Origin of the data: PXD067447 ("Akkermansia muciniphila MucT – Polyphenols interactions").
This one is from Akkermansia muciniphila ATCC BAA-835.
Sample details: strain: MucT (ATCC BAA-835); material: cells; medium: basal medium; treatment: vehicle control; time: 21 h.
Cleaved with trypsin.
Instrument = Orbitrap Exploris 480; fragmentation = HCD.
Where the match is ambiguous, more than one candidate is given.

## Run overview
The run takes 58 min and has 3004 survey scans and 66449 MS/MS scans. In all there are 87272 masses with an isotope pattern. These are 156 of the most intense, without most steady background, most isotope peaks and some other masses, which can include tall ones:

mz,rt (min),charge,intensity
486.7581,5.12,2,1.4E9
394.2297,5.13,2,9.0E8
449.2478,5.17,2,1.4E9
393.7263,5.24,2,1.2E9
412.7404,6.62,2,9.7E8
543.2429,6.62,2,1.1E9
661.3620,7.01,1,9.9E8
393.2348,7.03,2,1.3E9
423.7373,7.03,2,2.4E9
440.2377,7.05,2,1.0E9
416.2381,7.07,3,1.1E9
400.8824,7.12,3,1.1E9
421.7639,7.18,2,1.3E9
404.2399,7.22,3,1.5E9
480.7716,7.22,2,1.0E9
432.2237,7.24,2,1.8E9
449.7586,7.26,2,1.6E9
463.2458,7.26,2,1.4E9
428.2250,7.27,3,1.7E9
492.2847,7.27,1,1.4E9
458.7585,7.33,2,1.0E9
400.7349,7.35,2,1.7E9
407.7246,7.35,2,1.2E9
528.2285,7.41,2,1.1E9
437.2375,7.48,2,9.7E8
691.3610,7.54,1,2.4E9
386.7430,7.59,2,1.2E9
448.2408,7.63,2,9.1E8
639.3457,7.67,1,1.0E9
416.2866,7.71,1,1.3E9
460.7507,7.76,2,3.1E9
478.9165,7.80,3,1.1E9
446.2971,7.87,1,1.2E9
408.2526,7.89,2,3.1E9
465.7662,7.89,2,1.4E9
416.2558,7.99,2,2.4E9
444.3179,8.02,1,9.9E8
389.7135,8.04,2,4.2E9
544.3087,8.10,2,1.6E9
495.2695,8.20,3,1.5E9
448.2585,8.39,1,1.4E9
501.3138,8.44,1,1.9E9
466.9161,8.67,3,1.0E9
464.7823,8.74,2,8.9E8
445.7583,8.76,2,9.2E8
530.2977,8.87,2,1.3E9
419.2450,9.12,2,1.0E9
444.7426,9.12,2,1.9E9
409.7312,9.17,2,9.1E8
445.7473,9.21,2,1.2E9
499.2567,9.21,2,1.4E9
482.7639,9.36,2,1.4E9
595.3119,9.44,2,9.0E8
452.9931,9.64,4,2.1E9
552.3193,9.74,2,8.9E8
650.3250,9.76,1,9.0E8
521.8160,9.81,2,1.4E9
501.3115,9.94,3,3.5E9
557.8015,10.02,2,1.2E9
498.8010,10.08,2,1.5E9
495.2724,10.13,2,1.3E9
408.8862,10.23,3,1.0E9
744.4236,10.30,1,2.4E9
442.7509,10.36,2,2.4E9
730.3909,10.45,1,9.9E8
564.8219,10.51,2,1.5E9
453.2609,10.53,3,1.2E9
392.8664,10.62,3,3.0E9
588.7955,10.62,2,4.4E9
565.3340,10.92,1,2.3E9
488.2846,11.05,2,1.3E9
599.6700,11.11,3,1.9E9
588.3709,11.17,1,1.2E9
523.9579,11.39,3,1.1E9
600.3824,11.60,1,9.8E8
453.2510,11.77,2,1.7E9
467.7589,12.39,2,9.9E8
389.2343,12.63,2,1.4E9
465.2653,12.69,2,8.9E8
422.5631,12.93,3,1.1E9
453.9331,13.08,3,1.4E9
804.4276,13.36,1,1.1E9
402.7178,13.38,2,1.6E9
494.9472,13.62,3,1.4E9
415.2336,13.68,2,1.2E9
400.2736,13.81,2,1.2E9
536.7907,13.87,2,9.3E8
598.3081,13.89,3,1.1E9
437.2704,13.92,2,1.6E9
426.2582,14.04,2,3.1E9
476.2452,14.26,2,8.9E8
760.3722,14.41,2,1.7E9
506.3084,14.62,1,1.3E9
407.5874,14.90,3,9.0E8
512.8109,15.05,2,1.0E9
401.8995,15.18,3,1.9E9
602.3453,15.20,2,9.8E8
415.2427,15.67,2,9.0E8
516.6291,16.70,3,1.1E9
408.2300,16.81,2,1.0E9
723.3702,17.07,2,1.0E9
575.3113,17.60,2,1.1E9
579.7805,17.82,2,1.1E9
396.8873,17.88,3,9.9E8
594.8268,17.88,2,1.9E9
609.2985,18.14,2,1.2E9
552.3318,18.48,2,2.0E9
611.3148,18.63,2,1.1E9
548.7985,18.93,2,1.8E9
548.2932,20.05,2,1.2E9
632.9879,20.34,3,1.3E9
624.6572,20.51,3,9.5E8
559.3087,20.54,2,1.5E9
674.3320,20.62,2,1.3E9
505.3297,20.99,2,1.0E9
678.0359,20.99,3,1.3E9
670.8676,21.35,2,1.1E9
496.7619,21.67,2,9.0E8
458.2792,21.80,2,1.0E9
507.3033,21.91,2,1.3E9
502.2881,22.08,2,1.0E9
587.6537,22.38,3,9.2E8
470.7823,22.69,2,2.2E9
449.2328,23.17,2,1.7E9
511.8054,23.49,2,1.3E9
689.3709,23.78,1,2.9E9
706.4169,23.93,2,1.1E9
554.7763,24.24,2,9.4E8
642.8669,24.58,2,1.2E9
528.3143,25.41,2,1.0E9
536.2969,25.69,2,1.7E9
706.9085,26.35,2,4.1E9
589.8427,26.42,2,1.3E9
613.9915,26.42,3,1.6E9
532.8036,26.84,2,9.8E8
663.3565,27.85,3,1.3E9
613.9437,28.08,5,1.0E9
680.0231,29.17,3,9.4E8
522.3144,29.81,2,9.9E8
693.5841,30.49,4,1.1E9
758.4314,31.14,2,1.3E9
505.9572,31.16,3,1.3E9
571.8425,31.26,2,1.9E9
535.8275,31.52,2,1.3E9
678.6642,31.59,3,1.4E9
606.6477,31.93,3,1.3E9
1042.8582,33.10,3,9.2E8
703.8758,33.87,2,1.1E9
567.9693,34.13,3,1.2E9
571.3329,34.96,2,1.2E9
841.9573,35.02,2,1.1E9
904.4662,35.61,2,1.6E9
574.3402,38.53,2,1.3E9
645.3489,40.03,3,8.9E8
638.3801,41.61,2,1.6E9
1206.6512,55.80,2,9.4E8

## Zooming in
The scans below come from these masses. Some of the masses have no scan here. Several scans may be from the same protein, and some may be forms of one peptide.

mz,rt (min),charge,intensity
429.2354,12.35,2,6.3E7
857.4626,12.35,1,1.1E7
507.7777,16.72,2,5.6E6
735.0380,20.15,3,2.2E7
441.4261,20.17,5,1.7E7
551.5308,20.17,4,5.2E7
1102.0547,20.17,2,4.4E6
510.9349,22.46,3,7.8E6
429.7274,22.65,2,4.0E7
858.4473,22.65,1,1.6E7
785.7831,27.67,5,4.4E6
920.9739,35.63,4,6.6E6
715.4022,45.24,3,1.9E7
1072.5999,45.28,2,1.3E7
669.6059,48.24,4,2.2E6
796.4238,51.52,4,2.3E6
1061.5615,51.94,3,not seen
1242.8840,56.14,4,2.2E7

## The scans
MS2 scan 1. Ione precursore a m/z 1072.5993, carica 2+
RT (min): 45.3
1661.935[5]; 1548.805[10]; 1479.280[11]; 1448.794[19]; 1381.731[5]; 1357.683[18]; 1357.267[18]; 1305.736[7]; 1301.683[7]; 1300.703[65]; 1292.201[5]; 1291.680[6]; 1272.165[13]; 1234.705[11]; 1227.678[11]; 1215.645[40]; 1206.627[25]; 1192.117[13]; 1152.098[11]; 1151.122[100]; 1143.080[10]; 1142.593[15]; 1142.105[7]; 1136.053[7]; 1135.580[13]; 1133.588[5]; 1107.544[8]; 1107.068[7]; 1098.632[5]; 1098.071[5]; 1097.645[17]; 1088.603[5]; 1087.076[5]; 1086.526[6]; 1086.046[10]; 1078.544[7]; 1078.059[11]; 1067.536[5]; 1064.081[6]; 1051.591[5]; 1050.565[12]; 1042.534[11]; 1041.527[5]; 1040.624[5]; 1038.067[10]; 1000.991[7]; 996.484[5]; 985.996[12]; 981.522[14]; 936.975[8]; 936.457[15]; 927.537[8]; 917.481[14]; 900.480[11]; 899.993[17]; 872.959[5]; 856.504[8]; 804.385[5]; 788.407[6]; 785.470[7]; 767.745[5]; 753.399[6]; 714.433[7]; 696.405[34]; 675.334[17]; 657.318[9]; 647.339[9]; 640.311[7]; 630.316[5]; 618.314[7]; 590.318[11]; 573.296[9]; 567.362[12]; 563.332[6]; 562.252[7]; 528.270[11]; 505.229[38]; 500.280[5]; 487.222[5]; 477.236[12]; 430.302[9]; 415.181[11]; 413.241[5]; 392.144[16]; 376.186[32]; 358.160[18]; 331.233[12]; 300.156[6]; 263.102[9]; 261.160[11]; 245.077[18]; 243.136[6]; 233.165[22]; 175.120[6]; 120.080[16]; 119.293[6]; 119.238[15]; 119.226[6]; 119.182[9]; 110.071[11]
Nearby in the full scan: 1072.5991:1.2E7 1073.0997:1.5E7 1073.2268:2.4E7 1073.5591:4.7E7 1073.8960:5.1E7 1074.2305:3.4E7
Candidates, best first: {"TRLPLDTFIAVPQEAFGLR": "strong"}
Marked peaks:
| m/z | ion |
|---|---|
| 120.080 | imm F |
| 175.120 | y1 |
| 563.332 | y5 |
| 696.405 | b6 |
| 917.481 | y8 |
| 1064.081 | prec-NH3^2 |
| 1448.794 | y13 |
Apparently also in the isolation window: LFDELGIEPEIYHLNEAHGLAAAFHVLAK, 3+, precursor 1073.23. Ions: b2 261.160, y3 331.233, b3 376.186, y4 430.302, b4 505.229, y5 567.362, b5 618.314, b6 675.334, y6 714.433, y7 785.470, y8 856.504, y9 927.537, y10 1040.624, y11 1097.645, y12 1234.705

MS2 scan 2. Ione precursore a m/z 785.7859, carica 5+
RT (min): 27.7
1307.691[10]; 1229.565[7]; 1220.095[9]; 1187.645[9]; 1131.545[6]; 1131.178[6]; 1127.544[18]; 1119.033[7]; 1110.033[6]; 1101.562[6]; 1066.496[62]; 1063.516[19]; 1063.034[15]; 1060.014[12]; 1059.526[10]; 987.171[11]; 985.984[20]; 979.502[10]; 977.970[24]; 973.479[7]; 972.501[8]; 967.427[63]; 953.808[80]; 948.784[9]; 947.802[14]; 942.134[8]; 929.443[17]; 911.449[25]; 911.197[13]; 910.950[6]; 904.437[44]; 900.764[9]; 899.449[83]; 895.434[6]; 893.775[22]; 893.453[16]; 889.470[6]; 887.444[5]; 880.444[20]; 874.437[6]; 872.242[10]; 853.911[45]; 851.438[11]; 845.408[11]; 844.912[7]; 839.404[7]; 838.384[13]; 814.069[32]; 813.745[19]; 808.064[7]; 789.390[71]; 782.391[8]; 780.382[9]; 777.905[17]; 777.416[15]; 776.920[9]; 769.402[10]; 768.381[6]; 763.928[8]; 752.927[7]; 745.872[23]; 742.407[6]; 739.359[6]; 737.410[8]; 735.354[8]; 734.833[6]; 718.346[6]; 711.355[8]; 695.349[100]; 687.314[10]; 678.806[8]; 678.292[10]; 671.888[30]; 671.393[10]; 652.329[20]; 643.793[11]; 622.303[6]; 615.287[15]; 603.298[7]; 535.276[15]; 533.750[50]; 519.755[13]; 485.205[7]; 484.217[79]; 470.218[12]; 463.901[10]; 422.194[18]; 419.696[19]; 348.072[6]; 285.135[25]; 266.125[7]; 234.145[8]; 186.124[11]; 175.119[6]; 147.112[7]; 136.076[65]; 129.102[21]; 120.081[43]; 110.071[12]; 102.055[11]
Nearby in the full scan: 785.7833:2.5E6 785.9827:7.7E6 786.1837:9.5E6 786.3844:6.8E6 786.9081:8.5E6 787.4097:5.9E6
Candidates, best first: {"FHHISTDEVYGSLGKEGLFTESTPYRPHSPYSASK": "very strong"}
Marked peaks:
| m/z | ion |
|---|---|
| 102.055 | imm E |
| 110.071 | imm H |
| 120.081 | imm F |
| 129.102 | y1-H2O |
| 136.076 | imm Y |
| 147.112 | y1 |
| 186.124 | int. GK |
| 234.145 | y2 |
| 285.135 | b2 |
| 419.696 | b7^2 |
| 422.194 | b3 |
| 463.901 | y12^3 |
| 484.217 | b8^2 |
| 533.750 | b9^2 |
| 535.276 | b4 |
| 603.298 | y16^3 |
| 615.287 | b10^2 |
| 622.303 | b5 |
| 643.793 | b11^2 |
| 652.329 | y6 |
| 687.314 | b12^2 |
| 695.349 | y12^2 |
| 739.359 | y7 |
| 745.872 | y13^2 |
| 780.382 | y14-H2O^2 |
| 789.390 | y14^2 |
| 813.745 | y22^3 |
| 838.384 | b7 |
| 844.912 | y15-H2O^2 |
| 845.408 | y15-NH3^2 |
| 851.438 | y23^3 |
| 853.911 | y15^2 |
| 880.444 | y24^3 |
| 895.434 | y16-H2O^2 |
| 899.449 | y25^3 |
| 904.437 | y16^2 |
| 929.443 | b17^2 |
| 953.808 | y26^3 |
| 967.427 | b8 |
| 973.479 | y9 |
| 977.970 | y17^2 |
| 985.984 | b18^2 |
| 1059.526 | b19^2 |
| 1063.034 | y19^2 |
| 1066.496 | b9 |
| 1110.033 | b20^2 |
| 1119.033 | y20-NH3^2 |
| 1127.544 | y20^2 |
| 1220.095 | y22^2 |
| 1229.565 | b10 |

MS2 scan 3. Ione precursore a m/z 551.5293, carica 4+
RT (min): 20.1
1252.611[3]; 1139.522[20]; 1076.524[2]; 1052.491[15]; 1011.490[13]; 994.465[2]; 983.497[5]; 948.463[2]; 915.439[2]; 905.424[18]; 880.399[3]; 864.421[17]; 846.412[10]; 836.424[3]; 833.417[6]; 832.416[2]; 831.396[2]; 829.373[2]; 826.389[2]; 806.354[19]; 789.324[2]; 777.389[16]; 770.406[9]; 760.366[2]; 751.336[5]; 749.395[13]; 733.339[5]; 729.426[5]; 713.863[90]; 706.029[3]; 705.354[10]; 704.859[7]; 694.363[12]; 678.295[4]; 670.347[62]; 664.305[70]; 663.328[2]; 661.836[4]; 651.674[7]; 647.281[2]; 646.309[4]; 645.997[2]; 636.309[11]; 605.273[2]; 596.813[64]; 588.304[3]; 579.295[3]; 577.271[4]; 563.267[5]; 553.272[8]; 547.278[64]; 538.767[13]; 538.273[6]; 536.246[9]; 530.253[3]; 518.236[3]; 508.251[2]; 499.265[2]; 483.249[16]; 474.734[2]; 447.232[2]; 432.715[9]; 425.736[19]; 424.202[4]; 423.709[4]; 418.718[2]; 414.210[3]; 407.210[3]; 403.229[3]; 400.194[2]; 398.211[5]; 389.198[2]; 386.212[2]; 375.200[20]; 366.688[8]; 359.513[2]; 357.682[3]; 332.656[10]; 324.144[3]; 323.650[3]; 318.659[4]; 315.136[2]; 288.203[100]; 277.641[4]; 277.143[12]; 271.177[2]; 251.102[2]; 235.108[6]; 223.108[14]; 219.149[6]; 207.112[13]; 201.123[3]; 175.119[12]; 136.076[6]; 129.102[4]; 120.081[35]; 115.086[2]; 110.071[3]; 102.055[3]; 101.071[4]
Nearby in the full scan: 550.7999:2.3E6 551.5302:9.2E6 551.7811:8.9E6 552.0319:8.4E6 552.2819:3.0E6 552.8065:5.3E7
Candidates, best first: {"SYREQISFVQDRPGHDLR": "very strong"}
Marked peaks:
| m/z | ion |
|---|---|
| 101.071 | imm Q |
| 102.055 | imm E |
| 110.071 | imm H |
| 120.081 | imm F |
| 136.076 | imm Y |
| 175.119 | y1 |
| 201.123 | int. IS |
| 207.112 | int. SF-CO |
| 223.108 | a2 |
| 235.108 | int. SF |
| 251.102 | b2 |
| 271.177 | y2-NH3 |
| 288.203 | y2 |
| 323.650 | b5-H2O^2 |
| 324.144 | b5-NH3^2 |
| 332.656 | b5^2 |
| 375.200 | int. FVQ |
| 389.198 | b6^2 |
| 398.211 | y10^3 |
| 400.194 | int. QDR |
| 403.229 | y3 |
| 414.210 | int. REQ |
| 423.709 | b7-H2O^2 |
| 424.202 | b7-NH3^2 |
| 425.736 | y7^2 |
| 432.715 | b7^2 |
| 447.232 | y11^3 |
| 474.734 | y8-NH3^2 |
| 483.249 | y8^2 |
| 499.265 | int. VQDR |
| 508.251 | a4 |
| 518.236 | b4-H2O |
| 536.246 | b4 |
| 538.273 | y9-H2O^2 |
| 538.767 | y9-NH3^2 |
| 547.278 | y9^2 |
| 577.271 | int. YREQ |
| 579.295 | y5-H2O |
| 588.304 | y10-NH3^2 |
| 596.813 | y10^2 |
| 636.309 | a5 |
| 647.281 | b5-NH3 |
| 651.674 | y16^3 |
| 661.836 | y11-NH3^2 |
| 664.305 | b5 |
| 670.347 | y11^2 |
| 694.363 | y6 |
| 704.859 | y12-H2O^2 |
| 705.354 | y12-NH3^2 |
| 706.029 | y17^3 |
| 713.863 | y12^2 |
| 749.395 | a6 |
| 760.366 | b6-NH3 |
| 770.406 | y13^2 |
| 777.389 | b6 |
| 832.416 | b14^2 |
| 836.424 | a7 |
| 846.412 | b7-H2O |
| 864.421 | b7 |
| 948.463 | y8-NH3 |
| 983.497 | a8 |
| 994.465 | b8-NH3 |
| 1011.490 | b8 |
| 1076.524 | y9-NH3 |

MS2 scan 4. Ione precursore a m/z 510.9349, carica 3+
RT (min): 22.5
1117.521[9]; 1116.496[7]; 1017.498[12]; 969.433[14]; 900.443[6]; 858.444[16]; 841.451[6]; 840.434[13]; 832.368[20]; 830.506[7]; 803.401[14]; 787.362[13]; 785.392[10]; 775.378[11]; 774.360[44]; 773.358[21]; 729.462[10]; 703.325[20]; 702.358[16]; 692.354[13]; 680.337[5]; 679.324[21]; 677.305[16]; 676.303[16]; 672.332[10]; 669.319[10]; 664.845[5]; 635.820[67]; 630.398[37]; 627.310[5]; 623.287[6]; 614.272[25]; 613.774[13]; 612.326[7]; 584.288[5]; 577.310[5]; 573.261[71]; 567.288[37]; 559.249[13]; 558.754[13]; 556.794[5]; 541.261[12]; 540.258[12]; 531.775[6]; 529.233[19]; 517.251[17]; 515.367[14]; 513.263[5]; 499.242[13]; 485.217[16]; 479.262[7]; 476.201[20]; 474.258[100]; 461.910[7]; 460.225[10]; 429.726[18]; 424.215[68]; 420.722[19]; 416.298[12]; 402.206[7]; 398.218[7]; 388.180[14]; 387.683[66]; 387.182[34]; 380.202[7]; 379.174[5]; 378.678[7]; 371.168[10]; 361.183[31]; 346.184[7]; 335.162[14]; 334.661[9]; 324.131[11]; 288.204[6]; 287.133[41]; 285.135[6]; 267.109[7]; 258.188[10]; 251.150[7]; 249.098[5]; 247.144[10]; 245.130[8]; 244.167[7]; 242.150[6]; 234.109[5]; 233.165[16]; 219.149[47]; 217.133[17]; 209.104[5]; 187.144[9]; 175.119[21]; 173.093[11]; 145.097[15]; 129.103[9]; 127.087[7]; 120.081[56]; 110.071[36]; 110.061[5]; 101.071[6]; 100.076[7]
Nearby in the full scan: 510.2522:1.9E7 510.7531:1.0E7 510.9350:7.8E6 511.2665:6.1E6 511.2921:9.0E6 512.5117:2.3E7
Candidates, best first: {"FLHADVRDASLMR": "very strong"}
Marked peaks:
| m/z | ion |
|---|---|
| 110.071 | imm H |
| 120.081 | imm F |
| 175.119 | y1 |
| 233.165 | a2 |
| 245.130 | y4-NH3^2 |
| 324.131 | int. HAD |
| 380.202 | b3-H2O |
| 398.218 | b3 |
| 424.215 | y11^3 |
| 461.910 | y12^3 |
| 474.258 | y8^2 |
| 513.263 | b9^2 |
| 531.775 | y9^2 |
| 567.288 | y10^2 |
| 577.310 | y5 |
| 584.288 | b5 |
| 627.310 | y11-NH3^2 |
| 635.820 | y11^2 |
| 692.354 | y12^2 |
Apparently also in the isolation window: ATRFPETVDVKLR, 3+, precursor 511.29. Ions: b2 173.093, y2 288.204, y3 416.298, y4 515.367, b6 702.358, y6 729.462, b7 803.401, y7 830.506, b9 1017.498

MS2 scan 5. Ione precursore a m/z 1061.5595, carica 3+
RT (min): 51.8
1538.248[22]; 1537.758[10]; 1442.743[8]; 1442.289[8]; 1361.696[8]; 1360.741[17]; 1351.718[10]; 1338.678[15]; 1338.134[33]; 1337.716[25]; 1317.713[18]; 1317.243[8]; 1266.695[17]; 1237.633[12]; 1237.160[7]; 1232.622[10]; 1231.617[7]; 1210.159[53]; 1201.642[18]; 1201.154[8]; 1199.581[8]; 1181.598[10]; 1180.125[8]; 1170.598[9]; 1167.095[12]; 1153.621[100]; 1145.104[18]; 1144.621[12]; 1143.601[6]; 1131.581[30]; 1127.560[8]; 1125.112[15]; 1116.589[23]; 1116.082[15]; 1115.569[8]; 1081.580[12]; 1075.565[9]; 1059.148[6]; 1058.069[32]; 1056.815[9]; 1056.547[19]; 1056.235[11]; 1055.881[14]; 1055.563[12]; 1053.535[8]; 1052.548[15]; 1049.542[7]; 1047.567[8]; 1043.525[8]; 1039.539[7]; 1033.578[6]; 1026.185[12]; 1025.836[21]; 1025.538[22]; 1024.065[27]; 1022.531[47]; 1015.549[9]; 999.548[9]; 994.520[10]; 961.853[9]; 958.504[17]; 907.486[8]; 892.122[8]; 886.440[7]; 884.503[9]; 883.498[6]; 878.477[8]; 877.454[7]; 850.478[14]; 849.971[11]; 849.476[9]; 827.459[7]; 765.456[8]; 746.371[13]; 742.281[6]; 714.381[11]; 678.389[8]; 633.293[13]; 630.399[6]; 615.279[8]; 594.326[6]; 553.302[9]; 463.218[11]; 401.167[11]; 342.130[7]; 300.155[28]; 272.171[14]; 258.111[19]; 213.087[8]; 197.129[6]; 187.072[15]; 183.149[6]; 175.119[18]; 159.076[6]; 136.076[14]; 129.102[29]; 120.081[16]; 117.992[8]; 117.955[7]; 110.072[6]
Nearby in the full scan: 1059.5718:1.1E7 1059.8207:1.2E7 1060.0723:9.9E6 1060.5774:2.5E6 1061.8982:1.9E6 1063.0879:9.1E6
Candidates, best first: {"DALYSTLLGSDNVSALTVASFVGRDLVSRR": "strong"}
Marked peaks:
| m/z | ion |
|---|---|
| 120.081 | imm F |
| 136.076 | imm Y |
| 159.076 | a2 |
| 175.119 | y1 |
| 187.072 | b2 |
| 300.155 | b3 |
| 463.218 | b4 |
| 594.326 | y10-NH3^2 |
| 630.399 | y5 |
| 633.293 | b6-H2O |
| 746.371 | b7-H2O |
| 849.476 | a8 |
| 877.454 | b8 |
| 884.503 | y7-NH3 |
| 961.853 | y27^3 |
| 999.548 | y28^3 |
| 1015.549 | y19-NH3^2 |
| 1024.065 | y19^2 |
| 1055.563 | prec-H2O^3 |
| 1055.881 | prec-NH3^3 |
| 1081.580 | y20^2 |
| 1116.082 | y21-H2O^2 |
| 1116.589 | y21-NH3^2 |
| 1125.112 | y21^2 |
| 1144.621 | y22-H2O^2 |
| 1145.104 | y22-NH3^2 |
| 1153.621 | y22^2 |
| 1201.154 | y23-H2O^2 |
| 1201.642 | y23-NH3^2 |
| 1210.159 | y23^2 |
| 1266.695 | y24^2 |
| 1317.243 | y25^2 |
| 1351.718 | y26-H2O^2 |
| 1360.741 | y26^2 |
| 1442.289 | y27^2 |

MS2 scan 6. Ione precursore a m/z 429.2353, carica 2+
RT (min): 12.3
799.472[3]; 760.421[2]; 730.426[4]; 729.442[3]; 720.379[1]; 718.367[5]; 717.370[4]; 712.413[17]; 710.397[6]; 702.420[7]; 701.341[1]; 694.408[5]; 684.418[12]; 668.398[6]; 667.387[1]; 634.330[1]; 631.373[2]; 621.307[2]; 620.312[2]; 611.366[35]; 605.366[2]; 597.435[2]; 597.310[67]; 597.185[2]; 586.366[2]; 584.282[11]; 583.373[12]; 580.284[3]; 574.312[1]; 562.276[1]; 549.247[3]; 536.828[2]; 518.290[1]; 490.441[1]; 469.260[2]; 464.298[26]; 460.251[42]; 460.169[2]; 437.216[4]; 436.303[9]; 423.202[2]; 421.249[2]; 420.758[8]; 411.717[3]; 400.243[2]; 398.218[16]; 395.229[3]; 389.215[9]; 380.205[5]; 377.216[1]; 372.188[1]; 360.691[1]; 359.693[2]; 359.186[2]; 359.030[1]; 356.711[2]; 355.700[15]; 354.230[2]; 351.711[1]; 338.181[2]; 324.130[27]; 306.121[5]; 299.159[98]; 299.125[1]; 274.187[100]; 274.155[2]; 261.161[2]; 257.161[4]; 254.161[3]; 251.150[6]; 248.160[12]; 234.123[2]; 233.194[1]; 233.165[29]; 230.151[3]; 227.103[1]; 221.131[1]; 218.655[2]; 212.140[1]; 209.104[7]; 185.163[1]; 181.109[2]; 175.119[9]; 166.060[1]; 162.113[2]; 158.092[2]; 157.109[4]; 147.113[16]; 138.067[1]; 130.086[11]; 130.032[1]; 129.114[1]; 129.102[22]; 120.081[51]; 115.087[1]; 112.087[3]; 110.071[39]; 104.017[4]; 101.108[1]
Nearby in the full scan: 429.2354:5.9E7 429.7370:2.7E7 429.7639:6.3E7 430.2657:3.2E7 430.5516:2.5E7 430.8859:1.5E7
Relative to scan 4, the neutral mass is about 673.33 Da lighter. The peaks in common include that scan's b3, b5 and y1. Moved by the same mass, divided by the ion's charge: that scan's y11^2 to 299.159 (y5^2 here), y12^2 to 355.700 (y6^2 here).
Candidates, best first: {"FLHADVR": "very strong"}
Marked peaks:
| m/z | ion |
|---|---|
| 110.071 | imm H |
| 112.087 | imm R-NH3 |
| 120.081 | imm F |
| 129.114 | imm R |
| 157.109 | y1-H2O |
| 158.092 | y1-NH3 |
| 175.119 | y1 |
| 181.109 | int. HA-CO |
| 209.104 | int. HA |
| 233.165 | a2 |
| 251.150 | int. LH |
| 257.161 | y2-NH3 |
| 261.161 | b2 |
| 274.187 | y2 |
| 299.159 | y5^2 |
| 324.130 | int. HAD |
| 355.700 | y6^2 |
| 372.188 | y3-NH3 |
| 380.205 | b3-H2O |
| 389.215 | y3 |
| 398.218 | b3 |
| 423.202 | int. HADV |
| 437.216 | int. LHAD |
| 460.251 | y4 |
| 469.260 | b4 |
| 580.284 | y5-NH3 |
| 584.282 | b5 |
| 597.310 | y5 |
| 710.397 | y6 |
Apparently also in the isolation window: RPPIFTK, 2+, precursor 429.76. Ions: y1 147.113, y2 248.160, b2 254.161, y3 395.229, b4 464.298, y5 605.366, b5 611.366, y6 702.420, b6 712.413

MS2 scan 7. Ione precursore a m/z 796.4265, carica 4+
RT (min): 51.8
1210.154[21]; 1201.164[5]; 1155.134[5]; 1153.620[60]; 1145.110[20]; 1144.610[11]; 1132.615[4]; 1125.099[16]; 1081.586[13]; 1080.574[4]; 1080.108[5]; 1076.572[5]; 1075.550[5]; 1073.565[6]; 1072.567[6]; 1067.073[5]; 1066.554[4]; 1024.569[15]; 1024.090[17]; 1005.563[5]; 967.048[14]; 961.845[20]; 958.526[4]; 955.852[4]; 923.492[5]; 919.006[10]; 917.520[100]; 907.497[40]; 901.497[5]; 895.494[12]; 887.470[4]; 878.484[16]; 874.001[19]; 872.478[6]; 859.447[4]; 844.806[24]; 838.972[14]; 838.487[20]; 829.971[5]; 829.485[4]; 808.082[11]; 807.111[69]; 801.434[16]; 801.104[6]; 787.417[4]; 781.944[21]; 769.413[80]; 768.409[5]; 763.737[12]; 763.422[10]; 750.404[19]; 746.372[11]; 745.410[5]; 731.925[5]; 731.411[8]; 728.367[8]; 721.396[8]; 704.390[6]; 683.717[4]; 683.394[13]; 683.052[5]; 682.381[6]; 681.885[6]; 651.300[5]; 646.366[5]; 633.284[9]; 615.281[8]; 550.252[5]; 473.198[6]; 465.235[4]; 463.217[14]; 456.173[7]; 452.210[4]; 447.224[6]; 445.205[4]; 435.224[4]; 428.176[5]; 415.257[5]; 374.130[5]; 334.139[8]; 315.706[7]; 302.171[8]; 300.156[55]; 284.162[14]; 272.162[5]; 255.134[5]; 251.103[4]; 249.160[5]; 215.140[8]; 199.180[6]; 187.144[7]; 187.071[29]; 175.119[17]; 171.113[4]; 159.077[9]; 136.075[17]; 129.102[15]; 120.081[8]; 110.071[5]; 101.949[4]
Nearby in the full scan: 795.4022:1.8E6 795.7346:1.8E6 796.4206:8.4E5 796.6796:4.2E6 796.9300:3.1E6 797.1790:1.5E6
The same neutral mass as scan 5, at another charge and at about the same time. Shared peaks include scan 5's b3, b4, y1, y20^2, y21^2, y22^2, y23^2 and y27^3.
Candidates, best first: {"DALYSTLLGSDNVSALTVASFVGRDLVSRR": "very strong"}
Marked peaks:
| m/z | ion |
|---|---|
| 120.081 | imm F |
| 136.075 | imm Y |
| 159.077 | a2 |
| 171.113 | int. LG |
| 175.119 | y1 |
| 187.071 | b2 |
| 187.144 | int. TL-CO |
| 215.140 | int. TL |
| 251.103 | int. YS |
| 272.162 | a3 |
| 284.162 | int. STL-H2O |
| 300.156 | b3 |
| 302.171 | int. STL |
| 315.706 | y5^2 |
| 374.130 | int. GSDN |
| 415.257 | int. STLL |
| 435.224 | a4 |
| 445.205 | b4-H2O |
| 463.217 | b4 |
| 465.235 | int. LYST |
| 550.252 | b5 |
| 633.284 | b6-H2O |
| 646.366 | y11^2 |
| 651.300 | b6 |
| 681.885 | y12^2 |
| 682.381 | y12^2 isotope |
| 683.052 | y19^3 |
| 721.396 | y20^3 |
| 731.411 | y13^2 |
| 746.372 | b7-H2O |
| 750.404 | y21^3 |
| 769.413 | y22^3 |
| 781.944 | y14^2 |
| 807.111 | y23^3 |
| 829.485 | y15-H2O^2 |
| 829.971 | y15-NH3^2 |
| 838.487 | y15^2 |
| 844.806 | y24^3 |
| 859.447 | b8-H2O |
| 874.001 | y16^2 |
| 878.484 | y25^3 |
| 907.497 | y26^3 |
| 917.520 | y17^2 |
| 958.526 | y18-NH3^2 |
| 961.845 | y27^3 |
| 967.048 | y18^2 |
| 1072.567 | y20-H2O^2 |
| 1081.586 | y20^2 |
| 1125.099 | y21^2 |
| 1144.610 | y22-H2O^2 |
| 1145.110 | y22-NH3^2 |
| 1153.620 | y22^2 |
| 1201.164 | y23-H2O^2 |
| 1210.154 | y23^2 |

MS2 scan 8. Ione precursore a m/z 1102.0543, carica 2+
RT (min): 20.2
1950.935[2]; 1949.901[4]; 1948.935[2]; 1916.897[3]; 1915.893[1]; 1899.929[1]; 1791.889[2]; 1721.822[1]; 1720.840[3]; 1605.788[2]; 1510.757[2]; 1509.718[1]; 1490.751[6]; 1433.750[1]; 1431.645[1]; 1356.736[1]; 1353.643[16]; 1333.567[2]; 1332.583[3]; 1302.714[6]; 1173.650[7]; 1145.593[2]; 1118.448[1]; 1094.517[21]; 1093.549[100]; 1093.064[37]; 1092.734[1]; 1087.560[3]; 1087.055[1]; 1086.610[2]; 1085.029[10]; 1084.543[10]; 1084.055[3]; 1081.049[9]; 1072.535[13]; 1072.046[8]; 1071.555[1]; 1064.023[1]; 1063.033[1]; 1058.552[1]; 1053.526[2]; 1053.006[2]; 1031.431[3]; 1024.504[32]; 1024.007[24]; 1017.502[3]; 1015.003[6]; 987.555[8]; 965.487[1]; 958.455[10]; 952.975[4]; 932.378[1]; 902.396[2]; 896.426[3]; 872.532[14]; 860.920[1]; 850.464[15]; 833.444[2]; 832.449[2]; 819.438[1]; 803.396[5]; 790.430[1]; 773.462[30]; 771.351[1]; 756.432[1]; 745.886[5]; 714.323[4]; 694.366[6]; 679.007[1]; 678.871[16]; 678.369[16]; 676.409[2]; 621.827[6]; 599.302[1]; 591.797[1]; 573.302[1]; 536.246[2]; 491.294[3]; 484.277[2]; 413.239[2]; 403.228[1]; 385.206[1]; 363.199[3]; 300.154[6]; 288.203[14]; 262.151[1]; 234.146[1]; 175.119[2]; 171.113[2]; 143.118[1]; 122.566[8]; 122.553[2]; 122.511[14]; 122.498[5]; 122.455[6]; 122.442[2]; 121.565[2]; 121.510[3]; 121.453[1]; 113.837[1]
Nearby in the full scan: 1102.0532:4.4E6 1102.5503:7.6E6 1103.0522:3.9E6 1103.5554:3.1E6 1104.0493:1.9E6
The same neutral mass as scan 3, at another charge and at about the same time. The peaks in common include that scan's b4, y1, y2, y3 and y6.
Candidates, best first: {"SYREQISFVQDRPGHDLR": "very strong"}
Marked peaks:
| m/z | ion |
|---|---|
| 175.119 | y1 |
| 288.203 | y2 |
| 403.228 | y3 |
| 536.246 | b4 |
| 694.366 | y6 |
| 832.449 | y7-H2O |
| 833.444 | y7-NH3 |
| 850.464 | y7 |
| 958.455 | b16^2 |
| 965.487 | y8 |
| 1015.003 | b17^2 |
| 1058.552 | y17^2 |
| 1093.064 | prec-H2O^2 |
| 1093.549 | y9 |
| 1353.643 | b11 |
| 1509.718 | b12 |
| 1915.893 | b16 |
| 1916.897 | b16 isotope |

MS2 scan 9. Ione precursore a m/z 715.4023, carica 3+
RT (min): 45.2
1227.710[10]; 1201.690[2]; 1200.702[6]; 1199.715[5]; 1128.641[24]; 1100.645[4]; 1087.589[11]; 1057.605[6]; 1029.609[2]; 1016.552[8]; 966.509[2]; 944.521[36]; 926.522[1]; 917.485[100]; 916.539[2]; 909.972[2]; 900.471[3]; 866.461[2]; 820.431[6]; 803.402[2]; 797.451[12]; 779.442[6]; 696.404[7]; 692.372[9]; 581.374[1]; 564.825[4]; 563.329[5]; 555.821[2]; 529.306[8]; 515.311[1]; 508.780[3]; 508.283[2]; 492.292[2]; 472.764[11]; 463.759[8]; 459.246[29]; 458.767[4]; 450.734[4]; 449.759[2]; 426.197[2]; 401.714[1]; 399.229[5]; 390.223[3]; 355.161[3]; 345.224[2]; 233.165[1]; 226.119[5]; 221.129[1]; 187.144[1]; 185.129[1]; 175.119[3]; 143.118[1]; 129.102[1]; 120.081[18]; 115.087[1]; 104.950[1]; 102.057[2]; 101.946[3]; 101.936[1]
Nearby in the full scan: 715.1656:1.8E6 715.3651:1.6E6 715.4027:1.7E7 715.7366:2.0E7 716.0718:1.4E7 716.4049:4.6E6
Same neutral mass as scan 1, in a different charge state and at about the same time. The peaks in common include that scan's b6, y1, y5 and y8.
Candidates, best first: {"TRLPLDTFIAVPQEAFGLR": "very strong"}
Marked peaks:
| m/z | ion |
|---|---|
| 120.081 | imm F |
| 175.119 | y1 |
| 185.129 | int. IA |
| 226.119 | int. PQ |
| 345.224 | y3 |
| 355.161 | int. PQE |
| 390.223 | b7-H2O^2 |
| 399.229 | b7^2 |
| 401.714 | y7-H2O^2 |
| 426.197 | int. PQEA |
| 450.734 | y8-NH3^2 |
| 459.246 | y8^2 |
| 463.759 | b8-H2O^2 |
| 472.764 | b8^2 |
| 492.292 | y4 |
| 508.780 | y9^2 |
| 529.306 | b9^2 |
| 555.821 | b10-H2O^2 |
| 563.329 | y5 |
| 564.825 | b10^2 |
| 581.374 | b5 |
| 692.372 | y6 |
| 696.404 | b6 |
| 779.442 | b7-H2O |
| 797.451 | b7 |
| 803.402 | y7-NH3 |
| 820.431 | y7 |
| 917.485 | y8 |
| 944.521 | b8 |
| 1016.552 | y9 |
| 1029.609 | a9 |
| 1057.605 | b9 |
| 1087.589 | y10 |
| 1100.645 | a10 |
| 1128.641 | b10 |
| 1199.715 | a11 |
| 1227.710 | b11 |

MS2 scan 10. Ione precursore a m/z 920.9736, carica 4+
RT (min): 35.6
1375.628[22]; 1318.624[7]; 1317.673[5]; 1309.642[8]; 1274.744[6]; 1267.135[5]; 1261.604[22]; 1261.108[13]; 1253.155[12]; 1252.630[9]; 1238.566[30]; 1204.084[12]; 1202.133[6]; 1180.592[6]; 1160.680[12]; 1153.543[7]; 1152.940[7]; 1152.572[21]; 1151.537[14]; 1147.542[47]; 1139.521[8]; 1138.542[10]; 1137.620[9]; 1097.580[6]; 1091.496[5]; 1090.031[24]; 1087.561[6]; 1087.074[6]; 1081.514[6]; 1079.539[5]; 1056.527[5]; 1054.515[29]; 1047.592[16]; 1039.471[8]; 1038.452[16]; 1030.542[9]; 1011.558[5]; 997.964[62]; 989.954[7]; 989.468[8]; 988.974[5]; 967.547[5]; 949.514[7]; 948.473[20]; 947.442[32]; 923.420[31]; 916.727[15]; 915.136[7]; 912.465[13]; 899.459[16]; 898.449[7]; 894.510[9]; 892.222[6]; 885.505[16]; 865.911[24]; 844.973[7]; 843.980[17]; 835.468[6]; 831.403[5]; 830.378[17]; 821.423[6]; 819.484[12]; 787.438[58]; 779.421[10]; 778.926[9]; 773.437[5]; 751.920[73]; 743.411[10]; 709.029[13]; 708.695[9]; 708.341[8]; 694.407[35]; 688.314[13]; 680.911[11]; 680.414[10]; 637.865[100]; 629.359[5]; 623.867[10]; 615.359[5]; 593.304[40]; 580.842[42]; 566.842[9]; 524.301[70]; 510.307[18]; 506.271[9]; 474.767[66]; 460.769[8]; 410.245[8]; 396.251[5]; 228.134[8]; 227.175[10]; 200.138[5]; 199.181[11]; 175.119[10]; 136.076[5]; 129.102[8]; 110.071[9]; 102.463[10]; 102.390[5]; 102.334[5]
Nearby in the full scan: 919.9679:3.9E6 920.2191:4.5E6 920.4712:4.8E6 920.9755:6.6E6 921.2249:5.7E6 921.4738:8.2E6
Candidates, best first: {"LLLERGHEVLNIDALTYAGNIHSLDGSADSPAYR": "very strong"}
Marked peaks:
| m/z | ion |
|---|---|
| 110.071 | imm H |
| 136.076 | imm Y |
| 175.119 | y1 |
| 199.181 | a2 |
| 200.138 | int. LN-CO |
| 227.175 | b2 |
| 228.134 | int. LN |
| 410.245 | b7^2 |
| 474.767 | b8^2 |
| 506.271 | y4 |
| 524.301 | b9^2 |
| 580.842 | b10^2 |
| 593.304 | y5 |
| 629.359 | b11-NH3^2 |
| 637.865 | b11^2 |
| 688.314 | y13^2 |
| 694.407 | b12^2 |
| 708.341 | y6 |
| 743.411 | b13-NH3^2 |
| 751.920 | b13^2 |
| 778.926 | b14-NH3^2 |
| 779.421 | b14-NH3^2 isotope |
| 787.438 | b14^2 |
| 819.484 | b7 |
| 835.468 | b15-NH3^2 |
| 843.980 | b15^2 |
| 865.911 | y17^2 |
| 885.505 | b16-H2O^2 |
| 894.510 | b16^2 |
| 916.727 | prec-NH3^4 |
| 923.420 | y9 |
| 947.442 | y18^2 |
| 997.964 | y19^2 |
| 1011.558 | b18^2 |
| 1038.452 | y10 |
| 1047.592 | b9 |
| 1054.515 | y20^2 |
| 1081.514 | y21-NH3^2 |
| 1090.031 | y21^2 |
| 1138.542 | y22-H2O^2 |
| 1147.542 | y22^2 |
| 1151.537 | y11 |
| 1160.680 | b10 |
| 1204.084 | y23^2 |
| 1238.566 | y12 |
| 1261.108 | y24^2 |
| 1261.604 | y24^2 isotope |
| 1375.628 | y13 |

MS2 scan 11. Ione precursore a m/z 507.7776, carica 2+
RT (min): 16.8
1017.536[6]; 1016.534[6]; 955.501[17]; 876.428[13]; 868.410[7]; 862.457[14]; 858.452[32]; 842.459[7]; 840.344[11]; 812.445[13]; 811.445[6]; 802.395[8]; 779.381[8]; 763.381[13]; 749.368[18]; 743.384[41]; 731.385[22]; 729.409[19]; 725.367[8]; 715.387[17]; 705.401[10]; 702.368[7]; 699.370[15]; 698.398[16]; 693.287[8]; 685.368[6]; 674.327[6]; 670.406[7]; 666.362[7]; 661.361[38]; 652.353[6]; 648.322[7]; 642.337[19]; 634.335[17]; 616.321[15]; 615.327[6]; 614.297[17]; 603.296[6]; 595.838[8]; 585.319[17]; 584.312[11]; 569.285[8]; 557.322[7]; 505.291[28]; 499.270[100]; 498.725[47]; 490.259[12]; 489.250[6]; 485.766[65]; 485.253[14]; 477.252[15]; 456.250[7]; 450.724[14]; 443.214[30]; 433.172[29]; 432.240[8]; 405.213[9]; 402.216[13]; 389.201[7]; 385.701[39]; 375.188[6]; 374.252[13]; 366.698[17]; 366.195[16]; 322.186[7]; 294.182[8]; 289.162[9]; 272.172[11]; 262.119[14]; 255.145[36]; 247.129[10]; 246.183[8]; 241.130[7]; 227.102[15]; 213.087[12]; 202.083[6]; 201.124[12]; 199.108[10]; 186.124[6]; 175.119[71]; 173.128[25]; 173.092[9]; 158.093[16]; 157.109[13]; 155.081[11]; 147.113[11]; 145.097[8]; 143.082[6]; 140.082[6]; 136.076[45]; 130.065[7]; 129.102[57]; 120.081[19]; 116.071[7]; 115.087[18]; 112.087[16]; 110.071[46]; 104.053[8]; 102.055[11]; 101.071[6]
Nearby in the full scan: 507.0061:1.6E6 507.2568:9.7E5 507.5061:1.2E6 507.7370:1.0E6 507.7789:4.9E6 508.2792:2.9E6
Candidates, best first: {"RELGWTPR": "very strong"}
Marked peaks:
| m/z | ion |
|---|---|
| 102.055 | imm E |
| 112.087 | imm R-NH3 |
| 157.109 | y1-H2O |
| 158.093 | y1-NH3 |
| 175.119 | y1 |
| 255.145 | y2-NH3 |
| 272.172 | y2 |
| 499.270 | prec-NH3^2 |
| 616.321 | y5 |
| 642.337 | b5 |
| 715.387 | a6 |
| 725.367 | b6-H2O |
| 729.409 | y6 |
| 743.384 | b6 |
| 858.452 | y7 |

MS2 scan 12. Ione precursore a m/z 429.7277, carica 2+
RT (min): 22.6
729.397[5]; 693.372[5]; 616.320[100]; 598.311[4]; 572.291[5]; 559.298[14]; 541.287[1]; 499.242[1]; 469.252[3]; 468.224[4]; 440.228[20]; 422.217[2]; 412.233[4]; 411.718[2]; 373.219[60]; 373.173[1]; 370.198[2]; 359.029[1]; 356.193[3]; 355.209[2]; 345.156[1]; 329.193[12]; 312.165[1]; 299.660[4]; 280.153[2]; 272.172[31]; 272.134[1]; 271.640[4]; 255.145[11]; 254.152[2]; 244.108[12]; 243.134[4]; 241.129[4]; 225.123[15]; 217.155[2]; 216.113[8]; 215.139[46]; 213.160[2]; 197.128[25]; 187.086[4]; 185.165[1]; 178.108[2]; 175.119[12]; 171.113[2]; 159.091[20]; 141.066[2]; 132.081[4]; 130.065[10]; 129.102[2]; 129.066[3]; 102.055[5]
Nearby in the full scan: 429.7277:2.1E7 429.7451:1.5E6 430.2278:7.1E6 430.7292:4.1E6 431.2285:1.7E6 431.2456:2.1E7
Relative to scan 11, the neutral mass is about 156.10 Da lighter. Recurring here: scan 11's y1, y2, y5 and y6.
Candidates, best first: {"ELGWTPR": "very strong"}
Marked peaks:
| m/z | ion |
|---|---|
| 102.055 | a1 |
| 159.091 | imm W |
| 171.113 | int. LG |
| 175.119 | y1 |
| 215.139 | a2 |
| 216.113 | int. GW-CO |
| 225.123 | b2-H2O |
| 243.134 | b2 |
| 244.108 | int. GW |
| 255.145 | y2-NH3 |
| 271.640 | y4-NH3^2 |
| 272.172 | y2 |
| 280.153 | y4^2 |
| 299.660 | y5-H2O^2 |
| 345.156 | int. GWT |
| 355.209 | y3-H2O |
| 356.193 | y3-NH3 |
| 373.219 | y3 |
| 468.224 | b4-H2O |
| 541.287 | y4-H2O |
| 559.298 | y4 |
| 598.311 | y5-H2O |
| 616.320 | y5 |
| 729.397 | y6 |

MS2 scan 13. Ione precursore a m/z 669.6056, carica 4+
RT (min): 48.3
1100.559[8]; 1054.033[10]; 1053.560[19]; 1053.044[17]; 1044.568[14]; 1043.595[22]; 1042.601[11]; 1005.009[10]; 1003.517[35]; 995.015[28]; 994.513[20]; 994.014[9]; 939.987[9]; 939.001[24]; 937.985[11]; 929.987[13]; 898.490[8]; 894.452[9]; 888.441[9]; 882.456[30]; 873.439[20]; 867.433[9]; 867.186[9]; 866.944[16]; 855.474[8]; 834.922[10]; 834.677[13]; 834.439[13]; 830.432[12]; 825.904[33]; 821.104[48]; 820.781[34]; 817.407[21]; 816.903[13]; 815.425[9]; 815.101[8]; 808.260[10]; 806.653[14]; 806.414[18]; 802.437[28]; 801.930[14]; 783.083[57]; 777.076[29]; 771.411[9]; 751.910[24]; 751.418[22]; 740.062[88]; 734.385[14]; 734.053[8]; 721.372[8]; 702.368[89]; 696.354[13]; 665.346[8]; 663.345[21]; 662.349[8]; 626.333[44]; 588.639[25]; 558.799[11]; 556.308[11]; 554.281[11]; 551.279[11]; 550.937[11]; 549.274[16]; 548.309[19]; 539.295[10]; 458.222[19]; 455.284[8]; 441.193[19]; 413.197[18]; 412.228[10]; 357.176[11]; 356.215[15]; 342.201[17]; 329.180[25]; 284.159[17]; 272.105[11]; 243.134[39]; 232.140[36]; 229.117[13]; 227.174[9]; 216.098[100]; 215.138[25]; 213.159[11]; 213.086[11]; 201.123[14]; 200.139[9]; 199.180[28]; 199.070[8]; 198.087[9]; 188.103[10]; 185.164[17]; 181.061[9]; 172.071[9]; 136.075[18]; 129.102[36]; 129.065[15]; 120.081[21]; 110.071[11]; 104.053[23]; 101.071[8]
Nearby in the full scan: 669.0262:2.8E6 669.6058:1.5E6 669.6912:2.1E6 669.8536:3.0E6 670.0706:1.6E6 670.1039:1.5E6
Candidates, best first: {"TNLELVELLCSHLDELRPRPDGR": "very strong"}
Marked peaks:
| m/z | ion |
|---|---|
| 110.071 | imm H |
| 185.164 | int. LV-CO |
| 188.103 | a2 |
| 198.087 | b2-H2O |
| 199.070 | b2-NH3 |
| 199.180 | int. LL-CO |
| 201.123 | int. VE-CO |
| 213.086 | int. PD |
| 213.159 | int. LV |
| 215.138 | int. LE-CO |
| 216.098 | b2 |
| 227.174 | int. LL |
| 229.117 | int. VE |
| 232.140 | y2 |
| 243.134 | int. LE |
| 329.180 | b3 |
| 342.201 | int. ELV |
| 356.215 | int. LEL |
| 357.176 | int. NLE |
| 441.193 | b4-NH3 |
| 455.284 | int. LELV |
| 458.222 | b4 |
| 539.295 | y9-H2O^2 |
| 548.309 | y9^2 |
| 550.937 | y14^3 |
| 554.281 | b5-NH3 |
| 588.639 | y15^3 |
| 626.333 | y16^3 |
| 662.349 | y11^2 |
| 665.346 | prec-NH3^4 |
| 702.368 | y18^3 |
| 740.062 | y19^3 |
| 777.076 | b20^3 |
| 783.083 | y20^3 |
| 815.425 | b21^3 |
| 816.903 | y14-H2O^2 |
| 817.407 | y14-NH3^2 |
| 820.781 | y21^3 |
| 825.904 | y14^2 |
| 834.439 | b22^3 |
| 873.439 | y15-H2O^2 |
| 882.456 | y15^2 |
| 929.987 | y16-H2O^2 |
| 939.001 | y16^2 |
| 994.513 | y17-H2O^2 |
| 995.015 | y17-NH3^2 |
| 1003.517 | y17^2 |
| 1053.044 | y18^2 |

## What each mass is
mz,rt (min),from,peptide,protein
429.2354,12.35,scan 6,FLHADVR,"dTDP-glucose 4,6-dehydratase (B2UMA4)"
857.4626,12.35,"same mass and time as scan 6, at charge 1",FLHADVR,"dTDP-glucose 4,6-dehydratase (B2UMA4)"
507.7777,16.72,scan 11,RELGWTPR,"dTDP-glucose 4,6-dehydratase (B2UMA4)"
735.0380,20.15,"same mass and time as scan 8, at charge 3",SYREQISFVQDRPGHDLR,"dTDP-glucose 4,6-dehydratase (B2UMA4)"
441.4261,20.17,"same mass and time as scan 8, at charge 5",SYREQISFVQDRPGHDLR,"dTDP-glucose 4,6-dehydratase (B2UMA4)"
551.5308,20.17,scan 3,SYREQISFVQDRPGHDLR,"dTDP-glucose 4,6-dehydratase (B2UMA4)"
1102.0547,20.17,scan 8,SYREQISFVQDRPGHDLR,"dTDP-glucose 4,6-dehydratase (B2UMA4)"
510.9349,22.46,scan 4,FLHADVRDASLMR,"dTDP-glucose 4,6-dehydratase (B2UMA4)"
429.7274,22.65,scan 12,ELGWTPR,"dTDP-glucose 4,6-dehydratase (B2UMA4)"
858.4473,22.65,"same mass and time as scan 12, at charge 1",ELGWTPR,"dTDP-glucose 4,6-dehydratase (B2UMA4)"
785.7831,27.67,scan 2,FHHISTDEVYGSLGKEGLFTESTPYRPHSPYSASK,"dTDP-glucose 4,6-dehydratase (B2UMA4)"
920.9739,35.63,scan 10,LLLERGHEVLNIDALTYAGNIHSLDGSADSPAYR,"dTDP-glucose 4,6-dehydratase (B2UMA4)"
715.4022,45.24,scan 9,TRLPLDTFIAVPQEAFGLR,Peptidase S11 D-alanyl-D-alanine carboxypeptidase 1 (B2UL29)
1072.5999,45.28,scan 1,TRLPLDTFIAVPQEAFGLR,Peptidase S11 D-alanyl-D-alanine carboxypeptidase 1 (B2UL29)
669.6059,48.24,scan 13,TNLELVELLCSHLDELRPRPDGR,"dTDP-glucose 4,6-dehydratase (B2UMA4)"
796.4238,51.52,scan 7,DALYSTLLGSDNVSALTVASFVGRDLVSRR,Peptidase S11 D-alanyl-D-alanine carboxypeptidase 1 (B2UL29)
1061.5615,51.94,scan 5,DALYSTLLGSDNVSALTVASFVGRDLVSRR,Peptidase S11 D-alanyl-D-alanine carboxypeptidase 1 (B2UL29)
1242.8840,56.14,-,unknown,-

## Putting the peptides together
- Scans 1, 5, 7 and 9: 2 peptides of Peptidase S11 D-alanyl-D-alanine carboxypeptidase 1 (Amuc_1480, B2UL29). These scans cover residues 68-86 and 103-132 of its 323 residues.
- Scans 2, 3, 4, 6, 8, 10, 11, 12 and 13: 8 peptides of dTDP-glucose 4,6-dehydratase (Amuc_0209, B2UMA4). These scans cover residues 19-65, 127-161, 255-295 and 305-312 of its 350 residues.